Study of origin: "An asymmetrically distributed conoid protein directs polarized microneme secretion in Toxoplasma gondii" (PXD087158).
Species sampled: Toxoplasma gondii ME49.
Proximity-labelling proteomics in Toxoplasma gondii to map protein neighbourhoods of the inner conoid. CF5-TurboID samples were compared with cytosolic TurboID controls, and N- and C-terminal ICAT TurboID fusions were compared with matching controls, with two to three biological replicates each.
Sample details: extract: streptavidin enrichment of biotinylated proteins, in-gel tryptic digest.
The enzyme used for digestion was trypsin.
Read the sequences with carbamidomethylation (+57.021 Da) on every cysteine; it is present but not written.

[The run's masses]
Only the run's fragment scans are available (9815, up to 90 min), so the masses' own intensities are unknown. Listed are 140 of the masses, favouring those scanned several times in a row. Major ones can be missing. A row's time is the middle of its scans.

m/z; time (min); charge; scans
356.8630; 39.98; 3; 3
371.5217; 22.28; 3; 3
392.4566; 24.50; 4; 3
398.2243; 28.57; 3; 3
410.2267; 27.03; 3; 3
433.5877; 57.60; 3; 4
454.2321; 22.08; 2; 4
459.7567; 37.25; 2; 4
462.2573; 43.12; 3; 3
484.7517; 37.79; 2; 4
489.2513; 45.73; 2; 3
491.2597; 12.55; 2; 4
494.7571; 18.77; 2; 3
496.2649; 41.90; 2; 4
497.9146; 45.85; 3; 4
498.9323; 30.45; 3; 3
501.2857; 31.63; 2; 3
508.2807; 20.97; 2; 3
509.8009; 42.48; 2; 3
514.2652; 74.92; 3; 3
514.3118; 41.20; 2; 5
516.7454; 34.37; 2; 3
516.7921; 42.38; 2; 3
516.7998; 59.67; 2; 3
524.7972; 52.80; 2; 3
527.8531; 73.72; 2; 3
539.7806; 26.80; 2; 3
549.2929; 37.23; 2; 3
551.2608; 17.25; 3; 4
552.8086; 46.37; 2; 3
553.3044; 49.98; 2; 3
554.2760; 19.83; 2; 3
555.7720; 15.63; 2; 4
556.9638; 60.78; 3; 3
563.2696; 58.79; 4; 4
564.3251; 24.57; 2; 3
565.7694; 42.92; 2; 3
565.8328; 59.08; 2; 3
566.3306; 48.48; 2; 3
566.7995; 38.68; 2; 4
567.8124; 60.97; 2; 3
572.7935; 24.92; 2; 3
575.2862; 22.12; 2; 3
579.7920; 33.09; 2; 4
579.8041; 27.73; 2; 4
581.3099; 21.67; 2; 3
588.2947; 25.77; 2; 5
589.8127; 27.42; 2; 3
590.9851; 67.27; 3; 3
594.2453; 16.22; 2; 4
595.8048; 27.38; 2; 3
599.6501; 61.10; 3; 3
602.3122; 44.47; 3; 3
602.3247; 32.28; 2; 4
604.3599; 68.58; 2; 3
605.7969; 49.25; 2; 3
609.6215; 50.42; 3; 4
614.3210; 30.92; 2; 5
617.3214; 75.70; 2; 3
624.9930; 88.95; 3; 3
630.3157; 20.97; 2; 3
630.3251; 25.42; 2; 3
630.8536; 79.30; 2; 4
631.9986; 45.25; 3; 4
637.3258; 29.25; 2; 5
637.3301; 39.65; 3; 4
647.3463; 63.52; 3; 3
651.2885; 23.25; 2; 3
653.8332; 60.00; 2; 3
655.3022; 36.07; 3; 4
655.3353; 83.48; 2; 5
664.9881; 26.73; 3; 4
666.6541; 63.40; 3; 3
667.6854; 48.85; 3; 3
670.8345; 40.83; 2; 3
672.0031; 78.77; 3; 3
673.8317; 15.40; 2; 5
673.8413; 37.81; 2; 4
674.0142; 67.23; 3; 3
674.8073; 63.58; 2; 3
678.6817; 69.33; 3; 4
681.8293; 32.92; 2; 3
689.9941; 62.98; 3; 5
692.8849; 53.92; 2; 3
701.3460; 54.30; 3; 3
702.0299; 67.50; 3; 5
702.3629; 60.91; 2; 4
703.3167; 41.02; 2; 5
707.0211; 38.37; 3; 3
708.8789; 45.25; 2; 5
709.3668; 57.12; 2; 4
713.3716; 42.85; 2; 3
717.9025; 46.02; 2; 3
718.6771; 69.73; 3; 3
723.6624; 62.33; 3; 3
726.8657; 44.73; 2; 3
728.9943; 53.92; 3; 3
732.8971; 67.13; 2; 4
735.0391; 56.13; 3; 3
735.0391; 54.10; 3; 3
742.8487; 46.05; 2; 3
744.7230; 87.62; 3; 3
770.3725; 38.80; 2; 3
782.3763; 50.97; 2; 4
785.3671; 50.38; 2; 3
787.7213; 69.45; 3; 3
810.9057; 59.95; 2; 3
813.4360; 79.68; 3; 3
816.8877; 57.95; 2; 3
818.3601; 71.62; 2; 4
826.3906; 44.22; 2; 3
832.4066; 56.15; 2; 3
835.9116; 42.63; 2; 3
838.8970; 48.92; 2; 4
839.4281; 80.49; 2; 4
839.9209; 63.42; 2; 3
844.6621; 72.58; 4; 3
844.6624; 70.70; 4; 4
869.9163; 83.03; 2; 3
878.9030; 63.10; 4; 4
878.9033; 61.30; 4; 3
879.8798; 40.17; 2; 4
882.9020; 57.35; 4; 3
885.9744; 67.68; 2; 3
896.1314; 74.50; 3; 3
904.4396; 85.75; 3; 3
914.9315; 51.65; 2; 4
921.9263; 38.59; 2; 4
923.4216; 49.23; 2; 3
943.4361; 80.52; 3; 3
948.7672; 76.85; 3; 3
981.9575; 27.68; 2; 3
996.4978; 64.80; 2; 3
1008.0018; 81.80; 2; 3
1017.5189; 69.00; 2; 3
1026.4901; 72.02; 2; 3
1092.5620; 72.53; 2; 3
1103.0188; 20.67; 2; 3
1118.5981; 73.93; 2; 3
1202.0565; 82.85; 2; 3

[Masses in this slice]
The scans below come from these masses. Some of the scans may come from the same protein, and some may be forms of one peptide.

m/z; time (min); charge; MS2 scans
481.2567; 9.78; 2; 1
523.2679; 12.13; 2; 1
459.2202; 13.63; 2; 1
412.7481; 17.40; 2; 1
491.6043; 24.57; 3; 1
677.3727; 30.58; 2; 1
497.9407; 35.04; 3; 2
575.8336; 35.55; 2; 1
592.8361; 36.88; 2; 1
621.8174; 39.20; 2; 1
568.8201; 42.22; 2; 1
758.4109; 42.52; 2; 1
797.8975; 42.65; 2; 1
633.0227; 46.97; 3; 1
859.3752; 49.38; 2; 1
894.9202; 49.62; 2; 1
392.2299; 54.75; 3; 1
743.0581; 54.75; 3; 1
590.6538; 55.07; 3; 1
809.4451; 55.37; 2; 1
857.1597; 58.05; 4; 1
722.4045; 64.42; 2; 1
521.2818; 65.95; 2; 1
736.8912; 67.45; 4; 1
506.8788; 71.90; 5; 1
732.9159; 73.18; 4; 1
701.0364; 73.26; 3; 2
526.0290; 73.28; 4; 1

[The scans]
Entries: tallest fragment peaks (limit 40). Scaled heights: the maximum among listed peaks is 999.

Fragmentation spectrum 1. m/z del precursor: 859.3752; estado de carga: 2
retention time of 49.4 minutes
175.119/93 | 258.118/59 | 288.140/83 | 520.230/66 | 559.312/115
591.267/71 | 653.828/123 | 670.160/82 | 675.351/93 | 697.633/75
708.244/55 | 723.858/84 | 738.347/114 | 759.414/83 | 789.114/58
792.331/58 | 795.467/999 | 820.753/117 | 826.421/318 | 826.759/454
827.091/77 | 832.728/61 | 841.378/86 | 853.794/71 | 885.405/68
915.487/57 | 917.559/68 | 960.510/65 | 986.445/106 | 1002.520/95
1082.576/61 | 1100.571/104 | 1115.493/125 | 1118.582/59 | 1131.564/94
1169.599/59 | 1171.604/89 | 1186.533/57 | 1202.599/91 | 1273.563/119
Peak identities:
ion	m/z
y1	175.12
y4	520.23
y5	591.27
y7	885.41
y8	986.45
y9	1115.49
y10	1186.53
y11	1273.56
First choice: GLNCSAETFFACQGR
Probability correct: 0.99
From: Phosphorylase family protein (TGME49_310640, A0A125YRW4)

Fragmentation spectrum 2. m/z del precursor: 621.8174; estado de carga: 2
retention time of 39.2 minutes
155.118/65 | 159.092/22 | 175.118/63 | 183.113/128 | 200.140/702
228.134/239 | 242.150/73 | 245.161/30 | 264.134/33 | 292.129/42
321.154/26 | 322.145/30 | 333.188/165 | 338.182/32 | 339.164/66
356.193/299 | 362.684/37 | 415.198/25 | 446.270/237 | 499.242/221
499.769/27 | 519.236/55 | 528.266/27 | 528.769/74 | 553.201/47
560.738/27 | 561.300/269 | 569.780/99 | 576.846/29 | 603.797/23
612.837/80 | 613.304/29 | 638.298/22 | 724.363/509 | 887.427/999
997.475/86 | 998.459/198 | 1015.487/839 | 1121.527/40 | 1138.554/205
Peak identities: nothing assigned
First choice: not identified
Seems to contain ions of: NLQYYDISAR, 2+, precursor 621.81. Ions: y1 175.12, b2 228.13, y3 333.19, b3 356.19, y4 446.27, y5 561.30, y6 724.36, y7 887.43, y8 1015.49

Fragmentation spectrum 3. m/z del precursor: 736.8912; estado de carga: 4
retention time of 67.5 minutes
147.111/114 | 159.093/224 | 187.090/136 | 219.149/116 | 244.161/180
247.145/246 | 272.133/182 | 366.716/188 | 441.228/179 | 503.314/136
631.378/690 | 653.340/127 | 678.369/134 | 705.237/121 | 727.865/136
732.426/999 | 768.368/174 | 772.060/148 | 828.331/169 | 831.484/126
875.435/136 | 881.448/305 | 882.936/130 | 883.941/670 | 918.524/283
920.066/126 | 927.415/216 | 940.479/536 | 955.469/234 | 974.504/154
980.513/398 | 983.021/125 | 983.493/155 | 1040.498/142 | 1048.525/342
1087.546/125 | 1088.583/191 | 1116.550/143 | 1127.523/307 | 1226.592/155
Peak identities:
ion	m/z
y1	147.11
y5	503.31
y7	631.38
y8	732.43
y8++	366.72
y9	831.48
y10	918.52
y19++	983.02
b6	653.34
b7	768.37
b8	881.45
b8++	441.23
b9	980.51
b16++	883.94
b17++	940.48
b21+++	772.06
y19-NH3++	974.50
b16-NH3++	875.44
b19-H2O++	1048.53
First choice: DAPNRVDIVSLDDNKNIFSVTGASAVVK
Probability correct: 0.90
From: Eukaryotic translation initiation factor 2A (TGME49_258740, A0A125YPB8)

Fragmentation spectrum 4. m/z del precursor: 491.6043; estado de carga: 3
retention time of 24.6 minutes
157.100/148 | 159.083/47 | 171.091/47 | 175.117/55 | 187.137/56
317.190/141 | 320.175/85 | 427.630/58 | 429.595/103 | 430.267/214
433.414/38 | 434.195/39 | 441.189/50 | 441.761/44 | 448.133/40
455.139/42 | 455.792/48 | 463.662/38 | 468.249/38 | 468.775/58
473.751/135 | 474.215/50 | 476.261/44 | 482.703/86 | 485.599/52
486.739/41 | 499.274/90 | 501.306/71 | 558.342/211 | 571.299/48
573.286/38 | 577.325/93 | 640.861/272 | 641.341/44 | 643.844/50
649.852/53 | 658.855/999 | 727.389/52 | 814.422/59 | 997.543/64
Peak identities:
ion	m/z
y1	175.12
y3	317.19
y5	501.31
y6	558.34
y11	997.54
y11++	499.27
y12++	577.33
y13++	658.86
b2	157.10
b4	476.26
b7	727.39
b8	814.42
b10++	486.74
b14++	649.85
b14-NH3++	641.34
p-H2O+++	485.60
First choice: GVYRPPGSTGALAAR
Probability correct: 0.99
From: Eukaryotic translation initiation factor 2A (TGME49_258740, A0A125YPB8)

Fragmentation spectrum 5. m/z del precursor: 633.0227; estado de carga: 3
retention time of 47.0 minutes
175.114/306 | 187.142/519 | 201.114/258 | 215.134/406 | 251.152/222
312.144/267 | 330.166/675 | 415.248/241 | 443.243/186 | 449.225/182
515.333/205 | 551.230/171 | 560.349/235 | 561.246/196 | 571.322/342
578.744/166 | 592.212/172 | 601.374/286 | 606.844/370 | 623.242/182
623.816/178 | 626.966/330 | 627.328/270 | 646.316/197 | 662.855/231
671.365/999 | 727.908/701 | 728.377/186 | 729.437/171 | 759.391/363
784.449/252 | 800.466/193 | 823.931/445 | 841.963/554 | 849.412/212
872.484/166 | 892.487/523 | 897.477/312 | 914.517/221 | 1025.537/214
Peak identities:
ion	m/z
y6	601.37
y7	729.44
y9	914.52
y11++	571.32
y12++	606.84
y13++	671.37
y14++	727.91
y15++	784.45
y16++	841.96
y17++	892.49
b3	330.17
y13-NH3++	662.86
a2	187.14
First choice: LTDLIEANLNAQGAAVKR
Probability correct: 0.99
From: Phosphorylase family protein (TGME49_310640, A0A125YRW4)

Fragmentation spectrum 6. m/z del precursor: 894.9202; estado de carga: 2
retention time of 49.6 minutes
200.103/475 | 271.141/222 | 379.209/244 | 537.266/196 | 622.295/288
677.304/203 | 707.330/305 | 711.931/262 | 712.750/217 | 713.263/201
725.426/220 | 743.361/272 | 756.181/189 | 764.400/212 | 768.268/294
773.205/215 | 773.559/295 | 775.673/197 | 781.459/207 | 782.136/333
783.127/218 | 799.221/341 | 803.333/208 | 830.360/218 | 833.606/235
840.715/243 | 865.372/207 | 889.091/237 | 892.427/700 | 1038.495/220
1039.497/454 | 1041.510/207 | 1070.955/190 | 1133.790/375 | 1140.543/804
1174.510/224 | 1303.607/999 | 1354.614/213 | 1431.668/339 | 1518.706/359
Peak identities:
ion	m/z
y3	379.21
y5	622.30
y8	892.43
y9	1039.50
y10	1140.54
y11	1303.61
y12	1431.67
y13	1518.71
b3	200.10
b4	271.14
y12-H2O++	707.33
First choice: AGAASQYTFGNVNEFGR
Probability correct: 0.99
From: DNA-directed RNA polymerase subunit beta (POLR1B, S8F8D7)

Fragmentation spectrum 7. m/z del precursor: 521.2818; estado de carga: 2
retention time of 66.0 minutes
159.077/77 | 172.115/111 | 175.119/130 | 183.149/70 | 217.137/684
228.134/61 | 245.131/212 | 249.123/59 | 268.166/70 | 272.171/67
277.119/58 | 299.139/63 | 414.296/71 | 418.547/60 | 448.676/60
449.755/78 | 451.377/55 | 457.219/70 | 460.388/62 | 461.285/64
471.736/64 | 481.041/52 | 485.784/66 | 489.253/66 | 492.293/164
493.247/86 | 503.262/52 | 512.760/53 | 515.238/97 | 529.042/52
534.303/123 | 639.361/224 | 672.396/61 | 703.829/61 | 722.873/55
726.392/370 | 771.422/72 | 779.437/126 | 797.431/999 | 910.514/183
Peak identities:
ion	m/z
y1	175.12
y4	492.29
y5	639.36
y6	726.39
y7	797.43
y8	910.51
b2	245.13
a2	217.14
int AS	159.08
First choice: MLASFFLGR
Probability correct: 0.99
From: Cullin family protein (TGME49_289310, S8EWW4)

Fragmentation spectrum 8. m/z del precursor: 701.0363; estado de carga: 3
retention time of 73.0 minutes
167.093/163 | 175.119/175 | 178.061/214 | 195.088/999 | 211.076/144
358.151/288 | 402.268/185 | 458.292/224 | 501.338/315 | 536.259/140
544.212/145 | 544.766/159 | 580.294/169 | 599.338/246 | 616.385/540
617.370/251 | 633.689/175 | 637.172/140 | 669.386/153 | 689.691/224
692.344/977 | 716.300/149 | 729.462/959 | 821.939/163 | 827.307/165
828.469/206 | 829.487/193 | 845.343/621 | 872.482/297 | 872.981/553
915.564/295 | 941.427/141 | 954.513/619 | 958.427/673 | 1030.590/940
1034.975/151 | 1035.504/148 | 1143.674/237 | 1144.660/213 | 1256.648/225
Peak identities:
ion	m/z
y6	729.46
y8	915.56
y9	1030.59
y10	1143.67
y16++	872.48
b2	195.09
b3	358.15
b7	716.30
b8	845.34
b9	958.43
b10++	536.26
a2	167.09
y16++ isotope	872.98
First choice: GHYTEGAELIDSVLDVVRK
Probability correct: 0.99
From: Tubulin beta chain (P10878)

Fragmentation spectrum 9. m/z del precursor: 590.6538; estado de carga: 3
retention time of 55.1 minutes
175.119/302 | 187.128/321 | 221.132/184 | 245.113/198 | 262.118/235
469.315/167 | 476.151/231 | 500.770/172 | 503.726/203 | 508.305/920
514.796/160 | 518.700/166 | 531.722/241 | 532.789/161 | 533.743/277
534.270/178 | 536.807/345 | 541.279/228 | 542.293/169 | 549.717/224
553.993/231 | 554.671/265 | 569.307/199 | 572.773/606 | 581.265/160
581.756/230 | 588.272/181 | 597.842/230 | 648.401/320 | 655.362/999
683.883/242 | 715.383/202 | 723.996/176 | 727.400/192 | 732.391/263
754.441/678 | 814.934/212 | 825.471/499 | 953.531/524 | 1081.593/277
Peak identities:
ion	m/z
y1	175.12
y4	508.31
y5	655.36
y6	754.44
y7	825.47
y8	953.53
y9	1081.59
y10++	597.84
y12++	683.88
y9-NH3++	532.79
y13-NH3++	732.39
int FN	262.12
First choice: AAFNATLQQAVFPHVR
Probability correct: 0.99
From: DNA-directed RNA polymerase subunit beta (POLR1B, S8F8D7)

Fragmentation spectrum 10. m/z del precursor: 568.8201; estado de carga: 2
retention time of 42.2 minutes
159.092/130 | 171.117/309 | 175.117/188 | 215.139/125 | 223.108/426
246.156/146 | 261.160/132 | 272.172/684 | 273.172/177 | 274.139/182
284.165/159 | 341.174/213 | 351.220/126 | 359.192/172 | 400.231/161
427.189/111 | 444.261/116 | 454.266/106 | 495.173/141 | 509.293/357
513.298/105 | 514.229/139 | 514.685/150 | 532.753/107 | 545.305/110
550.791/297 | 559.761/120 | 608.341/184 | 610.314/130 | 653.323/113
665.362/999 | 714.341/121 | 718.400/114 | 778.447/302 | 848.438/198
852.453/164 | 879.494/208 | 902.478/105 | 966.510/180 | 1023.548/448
Peak identities:
ion	m/z
y6	608.34
y7	665.36
y8	778.45
y9	879.49
y11	1023.55
b4	359.19
b5-H2O	454.27
First choice: LGSTLGVGTFGK
Probability correct: 0.99
From: non-specific serine/threonine protein kinase (TGME49_233905, S8F5G5)

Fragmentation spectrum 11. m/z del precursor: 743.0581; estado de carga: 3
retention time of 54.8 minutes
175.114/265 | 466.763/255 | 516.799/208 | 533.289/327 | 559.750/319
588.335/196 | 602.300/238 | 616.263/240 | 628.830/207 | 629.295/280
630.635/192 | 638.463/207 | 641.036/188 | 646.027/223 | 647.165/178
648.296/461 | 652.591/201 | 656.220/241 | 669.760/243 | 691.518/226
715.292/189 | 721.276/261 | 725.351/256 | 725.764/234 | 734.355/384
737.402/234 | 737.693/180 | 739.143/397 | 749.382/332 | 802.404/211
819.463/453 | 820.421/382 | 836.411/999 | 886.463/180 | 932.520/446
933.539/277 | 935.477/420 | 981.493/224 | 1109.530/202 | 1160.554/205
Peak identities:
ion	m/z
y7	749.38
y8	836.41
y9	935.48
b9	932.52
b9++	466.76
First choice: LHGPVVSEIVSSSVSTDSLASR
Probability correct: 0.60
From: DNA-directed RNA polymerase subunit beta (POLR1B, S8F8D7), if the peptide is right

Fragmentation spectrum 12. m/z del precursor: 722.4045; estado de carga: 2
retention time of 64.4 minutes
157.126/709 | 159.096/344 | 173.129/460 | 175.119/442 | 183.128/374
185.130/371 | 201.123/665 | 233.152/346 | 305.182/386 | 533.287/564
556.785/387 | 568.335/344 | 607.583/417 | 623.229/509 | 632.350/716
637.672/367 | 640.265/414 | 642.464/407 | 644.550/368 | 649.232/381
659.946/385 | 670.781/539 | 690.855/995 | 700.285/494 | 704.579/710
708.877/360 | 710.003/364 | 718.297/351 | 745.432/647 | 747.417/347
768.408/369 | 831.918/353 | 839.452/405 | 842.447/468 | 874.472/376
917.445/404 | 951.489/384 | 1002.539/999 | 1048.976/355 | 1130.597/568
Peak identities:
ion	m/z
y1	175.12
y4	533.29
y5	632.35
y6	745.43
y7	874.47
y8	1002.54
y9	1130.60
b2	201.12
a2	173.13
First choice: SLIQQELVLMNR
Probability correct: 0.99
From: Breast carcinoma amplified sequence protein 2 (TGME49_243620, S8F6Z8)

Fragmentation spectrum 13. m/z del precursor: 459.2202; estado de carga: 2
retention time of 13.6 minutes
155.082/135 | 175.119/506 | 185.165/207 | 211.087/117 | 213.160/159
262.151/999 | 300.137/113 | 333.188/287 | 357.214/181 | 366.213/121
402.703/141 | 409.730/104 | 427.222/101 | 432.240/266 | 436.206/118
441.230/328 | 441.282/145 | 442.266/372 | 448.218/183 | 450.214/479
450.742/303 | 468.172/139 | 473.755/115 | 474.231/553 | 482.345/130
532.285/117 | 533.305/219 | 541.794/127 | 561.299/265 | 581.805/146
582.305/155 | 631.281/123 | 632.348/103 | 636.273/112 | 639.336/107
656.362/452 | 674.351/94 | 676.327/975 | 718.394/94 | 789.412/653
Peak identities:
ion	m/z
y1	175.12
y2	262.15
y4	474.23
y6	674.35
p-H2O++	450.21
First choice: GADSLPDSR
Probability correct: 0.95
From: cAMP-dependent protein kinase (TGME49_209985, S8GK81)
Apparently also in the isolation window: KLDLADSR, 2+, precursor 459.26. Ions: b3 357.21, y4 448.22, y5 561.30, b6 656.36, y6 676.33, y7 789.41

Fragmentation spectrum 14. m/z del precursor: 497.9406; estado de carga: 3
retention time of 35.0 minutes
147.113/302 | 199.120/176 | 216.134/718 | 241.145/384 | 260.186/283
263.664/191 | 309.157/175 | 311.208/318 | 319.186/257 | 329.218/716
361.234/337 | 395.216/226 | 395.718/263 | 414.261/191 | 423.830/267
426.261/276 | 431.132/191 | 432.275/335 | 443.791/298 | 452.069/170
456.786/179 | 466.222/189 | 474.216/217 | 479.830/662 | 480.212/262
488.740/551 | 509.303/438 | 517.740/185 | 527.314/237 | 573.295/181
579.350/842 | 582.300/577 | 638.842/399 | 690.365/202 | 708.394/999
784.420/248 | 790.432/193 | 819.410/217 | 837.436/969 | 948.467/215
Peak identities:
ion	m/z
y1	147.11
y4	432.28
y5	579.35
y6	708.39
y7	837.44
y10++	582.30
y11++	638.84
b2	216.13
b3	329.22
b5	527.31
b7	784.42
y8-NH3	948.47
y10-H2O++	573.30
b3-H2O	311.21
b5-H2O	509.30
b6-H2O++	319.19
First choice: SKIPTQEEFATLK
Probability correct: 0.99
From: Rhoptry metalloprotease toxolysin TLN1 (TLN1, S8G9G0)

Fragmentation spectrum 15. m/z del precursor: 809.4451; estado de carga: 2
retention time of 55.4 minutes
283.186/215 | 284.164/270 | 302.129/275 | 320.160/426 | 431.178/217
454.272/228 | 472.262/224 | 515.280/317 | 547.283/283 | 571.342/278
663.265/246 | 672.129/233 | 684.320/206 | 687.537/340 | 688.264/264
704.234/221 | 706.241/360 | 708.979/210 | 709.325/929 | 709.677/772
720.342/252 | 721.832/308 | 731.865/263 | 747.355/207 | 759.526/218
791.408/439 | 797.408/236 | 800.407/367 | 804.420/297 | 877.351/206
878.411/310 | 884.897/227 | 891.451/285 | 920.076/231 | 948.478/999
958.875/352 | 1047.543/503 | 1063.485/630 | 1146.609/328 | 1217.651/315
Peak identities:
ion	m/z
y5	547.28
y8	804.42
y9	891.45
y10	948.48
y11	1047.54
y12	1146.61
y13	1217.65
b6	571.34
First choice: TSLVAVVGSGLSPTSSR
Probability correct: 0.90
From: Uncharacterized protein (TGME49_242700, S8F3R4)

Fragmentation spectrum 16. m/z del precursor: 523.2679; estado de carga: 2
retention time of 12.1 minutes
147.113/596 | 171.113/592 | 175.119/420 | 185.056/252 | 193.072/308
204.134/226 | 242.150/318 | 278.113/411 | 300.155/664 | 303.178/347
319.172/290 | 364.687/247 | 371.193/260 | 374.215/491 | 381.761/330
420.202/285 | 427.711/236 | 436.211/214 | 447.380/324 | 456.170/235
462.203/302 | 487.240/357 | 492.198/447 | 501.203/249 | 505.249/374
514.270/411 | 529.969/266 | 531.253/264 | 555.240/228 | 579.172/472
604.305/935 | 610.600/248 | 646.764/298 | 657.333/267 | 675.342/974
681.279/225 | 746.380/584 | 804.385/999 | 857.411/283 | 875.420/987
Peak identities:
ion	m/z
y1	175.12
y3	303.18
y4	374.22
y6	604.31
y7	675.34
y8	746.38
y9	875.42
b2	171.11
b3	300.16
b4	371.19
y7-H2O	657.33
y8-H2O++	364.69
y9-H2O	857.41
First choice: AVEAATEAAGR
Probability correct: 0.99
From: Uncharacterized protein (TGME49_242700, S8F3R4)

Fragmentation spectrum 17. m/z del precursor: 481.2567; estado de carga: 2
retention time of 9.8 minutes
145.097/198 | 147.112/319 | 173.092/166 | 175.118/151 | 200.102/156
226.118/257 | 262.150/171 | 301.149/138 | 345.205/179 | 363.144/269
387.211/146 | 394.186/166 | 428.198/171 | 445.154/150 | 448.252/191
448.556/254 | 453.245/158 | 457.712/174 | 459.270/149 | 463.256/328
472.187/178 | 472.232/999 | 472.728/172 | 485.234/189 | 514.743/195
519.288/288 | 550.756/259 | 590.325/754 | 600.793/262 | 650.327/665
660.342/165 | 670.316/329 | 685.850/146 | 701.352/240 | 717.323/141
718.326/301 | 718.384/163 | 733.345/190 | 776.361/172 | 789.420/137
Peak identities:
ion	m/z
y1	175.12
y2	262.15
y4	448.25
y5	519.29
y6	590.33
y7	718.38
y8	789.42
b2	173.09
y7-NH3	701.35
b3-H2O	226.12
a2	145.10
int TAQ	301.15
First choice: ATAQAAVSSR
Probability correct: 0.99
From: Uncharacterized protein (TGME49_239400, A0A125YXW8)

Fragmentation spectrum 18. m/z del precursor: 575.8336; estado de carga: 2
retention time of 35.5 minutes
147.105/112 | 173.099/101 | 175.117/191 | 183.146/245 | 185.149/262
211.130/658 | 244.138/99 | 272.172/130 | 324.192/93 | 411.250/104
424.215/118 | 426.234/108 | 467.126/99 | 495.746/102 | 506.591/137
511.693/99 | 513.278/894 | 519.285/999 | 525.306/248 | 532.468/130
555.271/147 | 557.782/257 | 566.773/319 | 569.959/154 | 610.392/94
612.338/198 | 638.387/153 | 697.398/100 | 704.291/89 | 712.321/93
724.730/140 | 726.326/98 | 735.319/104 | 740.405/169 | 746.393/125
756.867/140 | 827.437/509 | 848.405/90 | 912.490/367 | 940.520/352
Peak identities:
ion	m/z
y1	175.12
y2	272.17
y5	513.28
y7	740.41
y8	827.44
y9	940.52
y10++	519.29
b6	638.39
a6	610.39
int PLSQ	426.23
int PLSQV	525.31
First choice: LPLSQVPGSPR
Probability correct: 0.99
From: Uncharacterized protein (TGME49_235340, S8EWI7)

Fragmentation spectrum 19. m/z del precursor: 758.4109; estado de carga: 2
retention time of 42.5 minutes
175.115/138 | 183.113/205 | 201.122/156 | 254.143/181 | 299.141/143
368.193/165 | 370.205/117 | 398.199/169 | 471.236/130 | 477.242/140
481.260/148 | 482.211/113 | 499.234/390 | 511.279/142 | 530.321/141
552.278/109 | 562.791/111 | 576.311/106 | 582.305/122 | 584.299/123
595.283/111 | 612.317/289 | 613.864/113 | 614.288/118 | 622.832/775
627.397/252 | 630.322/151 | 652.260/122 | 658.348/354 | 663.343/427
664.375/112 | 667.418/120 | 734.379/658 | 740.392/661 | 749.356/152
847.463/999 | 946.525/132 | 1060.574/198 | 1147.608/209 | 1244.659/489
Peak identities:
ion	m/z
y4	477.24
y5	576.31
y6	663.34
y7	734.38
y8	847.46
y9	946.53
y10	1060.57
y11	1147.61
y12	1244.66
y12++	622.83
y13++	658.35
b2	201.12
b2-H2O	183.11
b6-H2O	552.28
First choice: VTAPSNVLASVQSSR
Probability correct: 0.99
From: Rhoptry metalloprotease toxolysin TLN1 (TLN1, S8G9G0)

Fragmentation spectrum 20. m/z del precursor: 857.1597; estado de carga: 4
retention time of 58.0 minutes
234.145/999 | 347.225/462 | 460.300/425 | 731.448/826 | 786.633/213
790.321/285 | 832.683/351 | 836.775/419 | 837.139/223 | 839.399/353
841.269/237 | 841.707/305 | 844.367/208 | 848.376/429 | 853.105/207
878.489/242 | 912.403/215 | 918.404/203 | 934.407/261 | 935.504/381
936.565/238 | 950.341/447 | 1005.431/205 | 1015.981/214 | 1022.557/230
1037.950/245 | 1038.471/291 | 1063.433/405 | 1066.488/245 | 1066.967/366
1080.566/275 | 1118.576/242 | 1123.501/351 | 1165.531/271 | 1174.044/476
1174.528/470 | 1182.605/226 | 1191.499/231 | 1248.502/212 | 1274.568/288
Peak identities:
ion	m/z
y2	234.15
y3	347.23
y8	878.49
y10	1022.56
b8	950.34
b9	1063.43
b10	1191.50
b11	1248.50
b18++	1037.95
b19++	1066.49
b21++	1123.50
b22++	1174.04
b25++	1274.57
y22-H2O++	1080.57
b22-NH3++	1165.53
First choice: KEAEGCDCLQGFQITHSLGGGTGSGM[+15.9949]GTLLISK
Probability correct: 0.90
From: Tubulin beta chain (P10878)

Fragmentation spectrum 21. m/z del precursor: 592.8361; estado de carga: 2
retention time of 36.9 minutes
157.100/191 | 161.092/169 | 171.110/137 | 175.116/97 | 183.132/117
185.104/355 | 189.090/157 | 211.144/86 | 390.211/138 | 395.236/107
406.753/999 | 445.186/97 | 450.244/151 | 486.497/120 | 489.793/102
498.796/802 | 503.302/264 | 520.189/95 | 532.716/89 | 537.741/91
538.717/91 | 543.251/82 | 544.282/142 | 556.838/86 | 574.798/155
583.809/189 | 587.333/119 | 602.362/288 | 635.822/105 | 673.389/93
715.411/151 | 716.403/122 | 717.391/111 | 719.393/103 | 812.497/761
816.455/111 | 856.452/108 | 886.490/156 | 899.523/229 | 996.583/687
Peak identities:
ion	m/z
y1	175.12
y4	390.21
y5	503.30
y6	602.36
y8	812.50
y8++	406.75
y9	899.52
y10	996.58
y10++	498.80
b2	189.09
y10-H2O++	489.79
a2	161.09
int PI	211.14
First choice: STPSPIVLSAGR
Probability correct: 0.99
From: Rhoptry metalloprotease toxolysin TLN1 (TLN1, S8G9G0)

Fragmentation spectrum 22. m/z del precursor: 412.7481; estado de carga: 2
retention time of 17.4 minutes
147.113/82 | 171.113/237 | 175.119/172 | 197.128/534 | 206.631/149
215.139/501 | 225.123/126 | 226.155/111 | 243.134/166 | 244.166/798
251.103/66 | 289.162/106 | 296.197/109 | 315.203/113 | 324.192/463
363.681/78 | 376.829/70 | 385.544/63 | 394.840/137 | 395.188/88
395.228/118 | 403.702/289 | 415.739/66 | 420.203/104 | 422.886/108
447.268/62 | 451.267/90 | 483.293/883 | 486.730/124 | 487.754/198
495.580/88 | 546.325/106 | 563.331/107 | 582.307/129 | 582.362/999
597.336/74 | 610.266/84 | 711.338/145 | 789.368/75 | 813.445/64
Peak identities:
ion	m/z
y1	147.11
y2	244.17
y3	315.20
y4++	206.63
y5	483.29
y6	582.36
b2	243.13
y2-H2O	226.16
b2-H2O	225.12
b3-H2O	324.19
b4-H2O	395.23
a2	215.14
int VA	171.11
First choice: EIVAPAPK
Probability correct: 0.99
From: S15 sporozoite-expressed protein (TGME49_202390, S8F9B5)

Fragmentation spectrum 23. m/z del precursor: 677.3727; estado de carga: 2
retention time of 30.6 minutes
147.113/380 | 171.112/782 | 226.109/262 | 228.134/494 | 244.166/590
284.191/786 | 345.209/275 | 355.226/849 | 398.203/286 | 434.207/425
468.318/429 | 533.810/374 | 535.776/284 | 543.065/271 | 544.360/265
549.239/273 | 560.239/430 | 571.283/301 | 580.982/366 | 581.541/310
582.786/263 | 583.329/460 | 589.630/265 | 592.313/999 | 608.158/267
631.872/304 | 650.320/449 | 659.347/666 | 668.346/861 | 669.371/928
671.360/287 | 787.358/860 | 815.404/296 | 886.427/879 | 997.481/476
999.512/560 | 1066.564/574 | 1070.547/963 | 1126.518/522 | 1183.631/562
Peak identities:
ion	m/z
y1	147.11
y7	787.36
y8	886.43
y9	999.51
y10	1070.55
y10++	535.78
y11	1183.63
y11++	592.31
b2	171.11
b5	468.32
First choice: AVLALVHTDASEK
Probability correct: 0.99
From: Eukaryotic translation initiation factor 2A (TGME49_258740, A0A125YPB8)

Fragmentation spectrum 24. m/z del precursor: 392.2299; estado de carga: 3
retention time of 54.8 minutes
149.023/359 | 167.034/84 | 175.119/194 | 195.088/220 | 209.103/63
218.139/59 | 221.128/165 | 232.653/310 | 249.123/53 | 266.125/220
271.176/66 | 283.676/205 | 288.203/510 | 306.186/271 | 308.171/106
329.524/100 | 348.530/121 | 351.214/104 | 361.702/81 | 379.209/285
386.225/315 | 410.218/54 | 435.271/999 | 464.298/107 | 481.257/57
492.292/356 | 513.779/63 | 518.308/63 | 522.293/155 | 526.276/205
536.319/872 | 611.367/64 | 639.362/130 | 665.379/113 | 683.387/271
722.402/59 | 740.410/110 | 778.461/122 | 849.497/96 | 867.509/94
Peak identities:
ion	m/z
y1	175.12
y2	288.20
y3	435.27
y3++	218.14
y4	536.32
y5	683.39
y7	867.51
b3	308.17
b4	379.21
b5	492.29
b6	639.36
b7	740.41
y2-NH3	271.18
y4-H2O	518.31
y5-H2O	665.38
y6-H2O	778.46
y7-H2O	849.50
y9-H2O++	522.29
b7-H2O	722.40
b7-H2O++	361.70
a4	351.21
a5	464.30
a6	611.37
p-H2O+++	386.23
int GH	195.09
int HA	209.10
int FT-CO	221.13
int FT	249.12
int GHA	266.13
First choice: IGHALFTFLR
Probability correct: 0.99
From: Rhoptry metalloprotease toxolysin TLN1 (TLN1, S8G9G0)

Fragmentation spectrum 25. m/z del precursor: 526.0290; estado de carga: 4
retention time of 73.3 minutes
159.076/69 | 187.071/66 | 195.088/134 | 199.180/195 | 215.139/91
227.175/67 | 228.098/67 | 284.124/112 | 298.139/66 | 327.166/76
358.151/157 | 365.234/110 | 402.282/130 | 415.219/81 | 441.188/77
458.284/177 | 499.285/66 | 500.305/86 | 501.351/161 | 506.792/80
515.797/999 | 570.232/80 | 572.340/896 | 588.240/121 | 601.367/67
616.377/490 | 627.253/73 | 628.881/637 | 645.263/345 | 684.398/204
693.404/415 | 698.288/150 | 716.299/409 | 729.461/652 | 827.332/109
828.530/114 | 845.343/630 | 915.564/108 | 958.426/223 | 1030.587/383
The same neutral mass as scan 8, at another charge and at about the same time. Shared peaks include scan 8's b2, b3, b7, b8, b9, y6, y8 and y9.
Peak identities:
ion	m/z
y3	402.28
y4	501.35
y5	616.38
y6	729.46
y6++	365.23
y7	828.53
y8	915.56
y8++	458.28
y9	1030.59
y9++	515.80
y10++	572.34
y11++	628.88
y12++	693.40
b2	195.09
b3	358.15
b5	588.24
b6	645.26
b7	716.30
b8	845.34
b9	958.43
y9-H2O++	506.79
y12-H2O++	684.40
b4-H2O	441.19
b5-H2O	570.23
b6-H2O	627.25
b7-H2O	698.29
b8-H2O	827.33
int EG-CO	159.08
int EG	187.07
int LI-CO	199.18
int LI	227.18
int IDSV	415.22
First choice: GHYTEGAELIDSVLDVVRK
Probability correct: 0.99
From: Tubulin beta chain (P10878)

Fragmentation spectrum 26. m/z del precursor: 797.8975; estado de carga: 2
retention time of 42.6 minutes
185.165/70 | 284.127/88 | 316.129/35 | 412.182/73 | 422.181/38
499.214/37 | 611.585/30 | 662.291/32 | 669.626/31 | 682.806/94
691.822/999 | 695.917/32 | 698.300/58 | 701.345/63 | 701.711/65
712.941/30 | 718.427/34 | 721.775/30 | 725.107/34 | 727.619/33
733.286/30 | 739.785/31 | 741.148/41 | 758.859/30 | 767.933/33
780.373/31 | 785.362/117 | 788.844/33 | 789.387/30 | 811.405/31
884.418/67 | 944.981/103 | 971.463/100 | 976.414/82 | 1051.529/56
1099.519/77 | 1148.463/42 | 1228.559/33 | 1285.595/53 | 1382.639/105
Peak identities:
ion	m/z
y3	422.18
y6	785.36
y8	971.46
y9	1099.52
y10	1228.56
y11	1285.60
y12	1382.64
y12++	691.82
a2	185.17
p-NH3++	789.39
int PGE	284.13
int PGEQ	412.18
int PGEQS	499.21
First choice: LVPGEQSVSYICSR
Probability correct: 0.99
From: Cell-cycle-associated protein kinase GSK, putative (TGME49_265330, A0A125YY77)

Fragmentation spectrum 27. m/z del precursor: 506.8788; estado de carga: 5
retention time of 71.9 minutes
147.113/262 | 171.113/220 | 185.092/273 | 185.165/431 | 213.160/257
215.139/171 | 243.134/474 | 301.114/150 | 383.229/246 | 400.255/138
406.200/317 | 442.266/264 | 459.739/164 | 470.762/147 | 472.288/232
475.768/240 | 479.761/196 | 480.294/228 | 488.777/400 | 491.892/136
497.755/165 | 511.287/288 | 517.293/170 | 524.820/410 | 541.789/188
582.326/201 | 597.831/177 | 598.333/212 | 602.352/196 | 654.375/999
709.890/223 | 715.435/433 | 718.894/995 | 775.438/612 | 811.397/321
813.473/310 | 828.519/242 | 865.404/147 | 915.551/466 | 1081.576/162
Peak identities:
ion	m/z
y1	147.11
y4	480.29
y7	813.47
y8++	475.77
y9	1081.58
y10++	597.83
y11++	654.38
y12++	718.89
y13++	775.44
y13+++	517.29
b4	383.23
b5	511.29
b6	582.33
b8	811.40
y12-H2O++	709.89
b9-NH3	865.40
a2	171.11
int VL-CO	185.17
int VL	213.16
int LE-CO	215.14
int LE	243.13
int AND	301.11
y10++ isotope	598.33
First choice: TPLAQANDAVLELIMHPHVPVHK
Probability correct: 0.98
From: Rhoptry metalloprotease toxolysin TLN1 (TLN1, S8G9G0)

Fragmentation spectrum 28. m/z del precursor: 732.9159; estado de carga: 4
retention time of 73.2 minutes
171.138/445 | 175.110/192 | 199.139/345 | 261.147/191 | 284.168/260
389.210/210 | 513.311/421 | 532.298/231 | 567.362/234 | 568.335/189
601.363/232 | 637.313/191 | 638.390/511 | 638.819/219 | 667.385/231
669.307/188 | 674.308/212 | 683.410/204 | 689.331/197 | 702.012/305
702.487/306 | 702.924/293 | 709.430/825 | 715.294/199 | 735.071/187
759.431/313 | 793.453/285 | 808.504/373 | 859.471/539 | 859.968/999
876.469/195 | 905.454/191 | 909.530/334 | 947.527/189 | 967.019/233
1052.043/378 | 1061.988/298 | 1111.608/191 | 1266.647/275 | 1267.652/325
Peak identities: nothing assigned
First choice: no reliable match

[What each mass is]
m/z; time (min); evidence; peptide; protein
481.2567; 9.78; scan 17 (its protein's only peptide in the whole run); ATAQAAVSSR; Uncharacterized protein (A0A125YXW8) (rests on one peptide)
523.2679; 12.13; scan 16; AVEAATEAAGR; Uncharacterized protein (S8F3R4)
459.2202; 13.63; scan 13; GADSLPDSR; cAMP-dependent protein kinase (S8GK81)
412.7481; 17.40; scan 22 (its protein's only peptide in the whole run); EIVAPAPK; S15 sporozoite-expressed protein (S8F9B5) (rests on one peptide)
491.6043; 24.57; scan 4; GVYRPPGSTGALAAR; Eukaryotic translation initiation factor 2A (A0A125YPB8)
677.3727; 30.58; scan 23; AVLALVHTDASEK; Eukaryotic translation initiation factor 2A (A0A125YPB8)
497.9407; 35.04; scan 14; SKIPTQEEFATLK; TLN1
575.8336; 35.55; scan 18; LPLSQVPGSPR; Uncharacterized protein (S8EWI7)
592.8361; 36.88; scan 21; STPSPIVLSAGR; TLN1
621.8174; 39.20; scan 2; unlabelled; -
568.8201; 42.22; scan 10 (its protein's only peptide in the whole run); LGSTLGVGTFGK; non-specific serine/threonine protein kinase (S8F5G5) (rests on one peptide)
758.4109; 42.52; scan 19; VTAPSNVLASVQSSR; TLN1
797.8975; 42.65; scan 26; LVPGEQSVSYICSR; Cell-cycle-associated protein kinase GSK, putative (A0A125YY77)
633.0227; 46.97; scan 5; LTDLIEANLNAQGAAVKR; Phosphorylase family protein (A0A125YRW4)
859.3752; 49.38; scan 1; GLNCSAETFFACQGR; Phosphorylase family protein (A0A125YRW4)
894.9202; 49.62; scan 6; AGAASQYTFGNVNEFGR; POLR1B
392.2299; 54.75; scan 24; IGHALFTFLR; TLN1
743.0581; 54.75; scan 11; LHGPVVSEIVSSSVSTDSLASR (uncertain); POLR1B, if the peptide is right
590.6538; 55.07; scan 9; AAFNATLQQAVFPHVR; POLR1B
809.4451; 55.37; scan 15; TSLVAVVGSGLSPTSSR; Uncharacterized protein (S8F3R4)
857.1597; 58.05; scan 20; KEAEGCDCLQGFQITHSLGGGTGSGM[+15.9949]GTLLISK; Tubulin beta chain (P10878)
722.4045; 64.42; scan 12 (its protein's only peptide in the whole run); SLIQQELVLMNR; Breast carcinoma amplified sequence protein 2 (S8F6Z8) (rests on one peptide)
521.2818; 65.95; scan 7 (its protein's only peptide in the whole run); MLASFFLGR; Cullin family protein (S8EWW4) (rests on one peptide)
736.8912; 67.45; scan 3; DAPNRVDIVSLDDNKNIFSVTGASAVVK; Eukaryotic translation initiation factor 2A (A0A125YPB8)
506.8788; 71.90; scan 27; TPLAQANDAVLELIMHPHVPVHK; TLN1
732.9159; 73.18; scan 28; unlabelled; -
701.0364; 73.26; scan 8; GHYTEGAELIDSVLDVVRK; Tubulin beta chain (P10878)
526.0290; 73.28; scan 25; GHYTEGAELIDSVLDVVRK; Tubulin beta chain (P10878)

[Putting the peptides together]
- Scans 1 and 5: 2 peptides of Phosphorylase family protein (TGME49_310640, A0A125YRW4). These scans cover residues 169-201 of its 303 residues.
- Scans 3, 4 and 23: 3 peptides of Eukaryotic translation initiation factor 2A (TGME49_258740, A0A125YPB8). These scans cover residues 77-104, 277-289 and 523-537 of its 594 residues.
- Scans 6 and 9: 2 peptides of DNA-directed RNA polymerase subunit beta (POLR1B, S8F8D7). These scans cover residues 50-65 and 962-978 of its 1388 residues. Scan 11 may belong here too.
- Scans 8, 20 and 25: 2 peptides of Tubulin beta chain (P10878). These scans cover residues 104-154 of its 449 residues.
- Scans 14, 19, 21, 24 and 27: 5 peptides of Rhoptry metalloprotease toxolysin TLN1 (TLN1, S8G9G0). These scans cover residues 413-422, 744-758, 853-875, 1166-1177 and 1521-1533 of its 1645 residues.
- Scans 15 and 16: 2 peptides of Uncharacterized protein (TGME49_242700, S8F3R4). These scans cover residues 111-127 and 337-347 of its 2286 residues.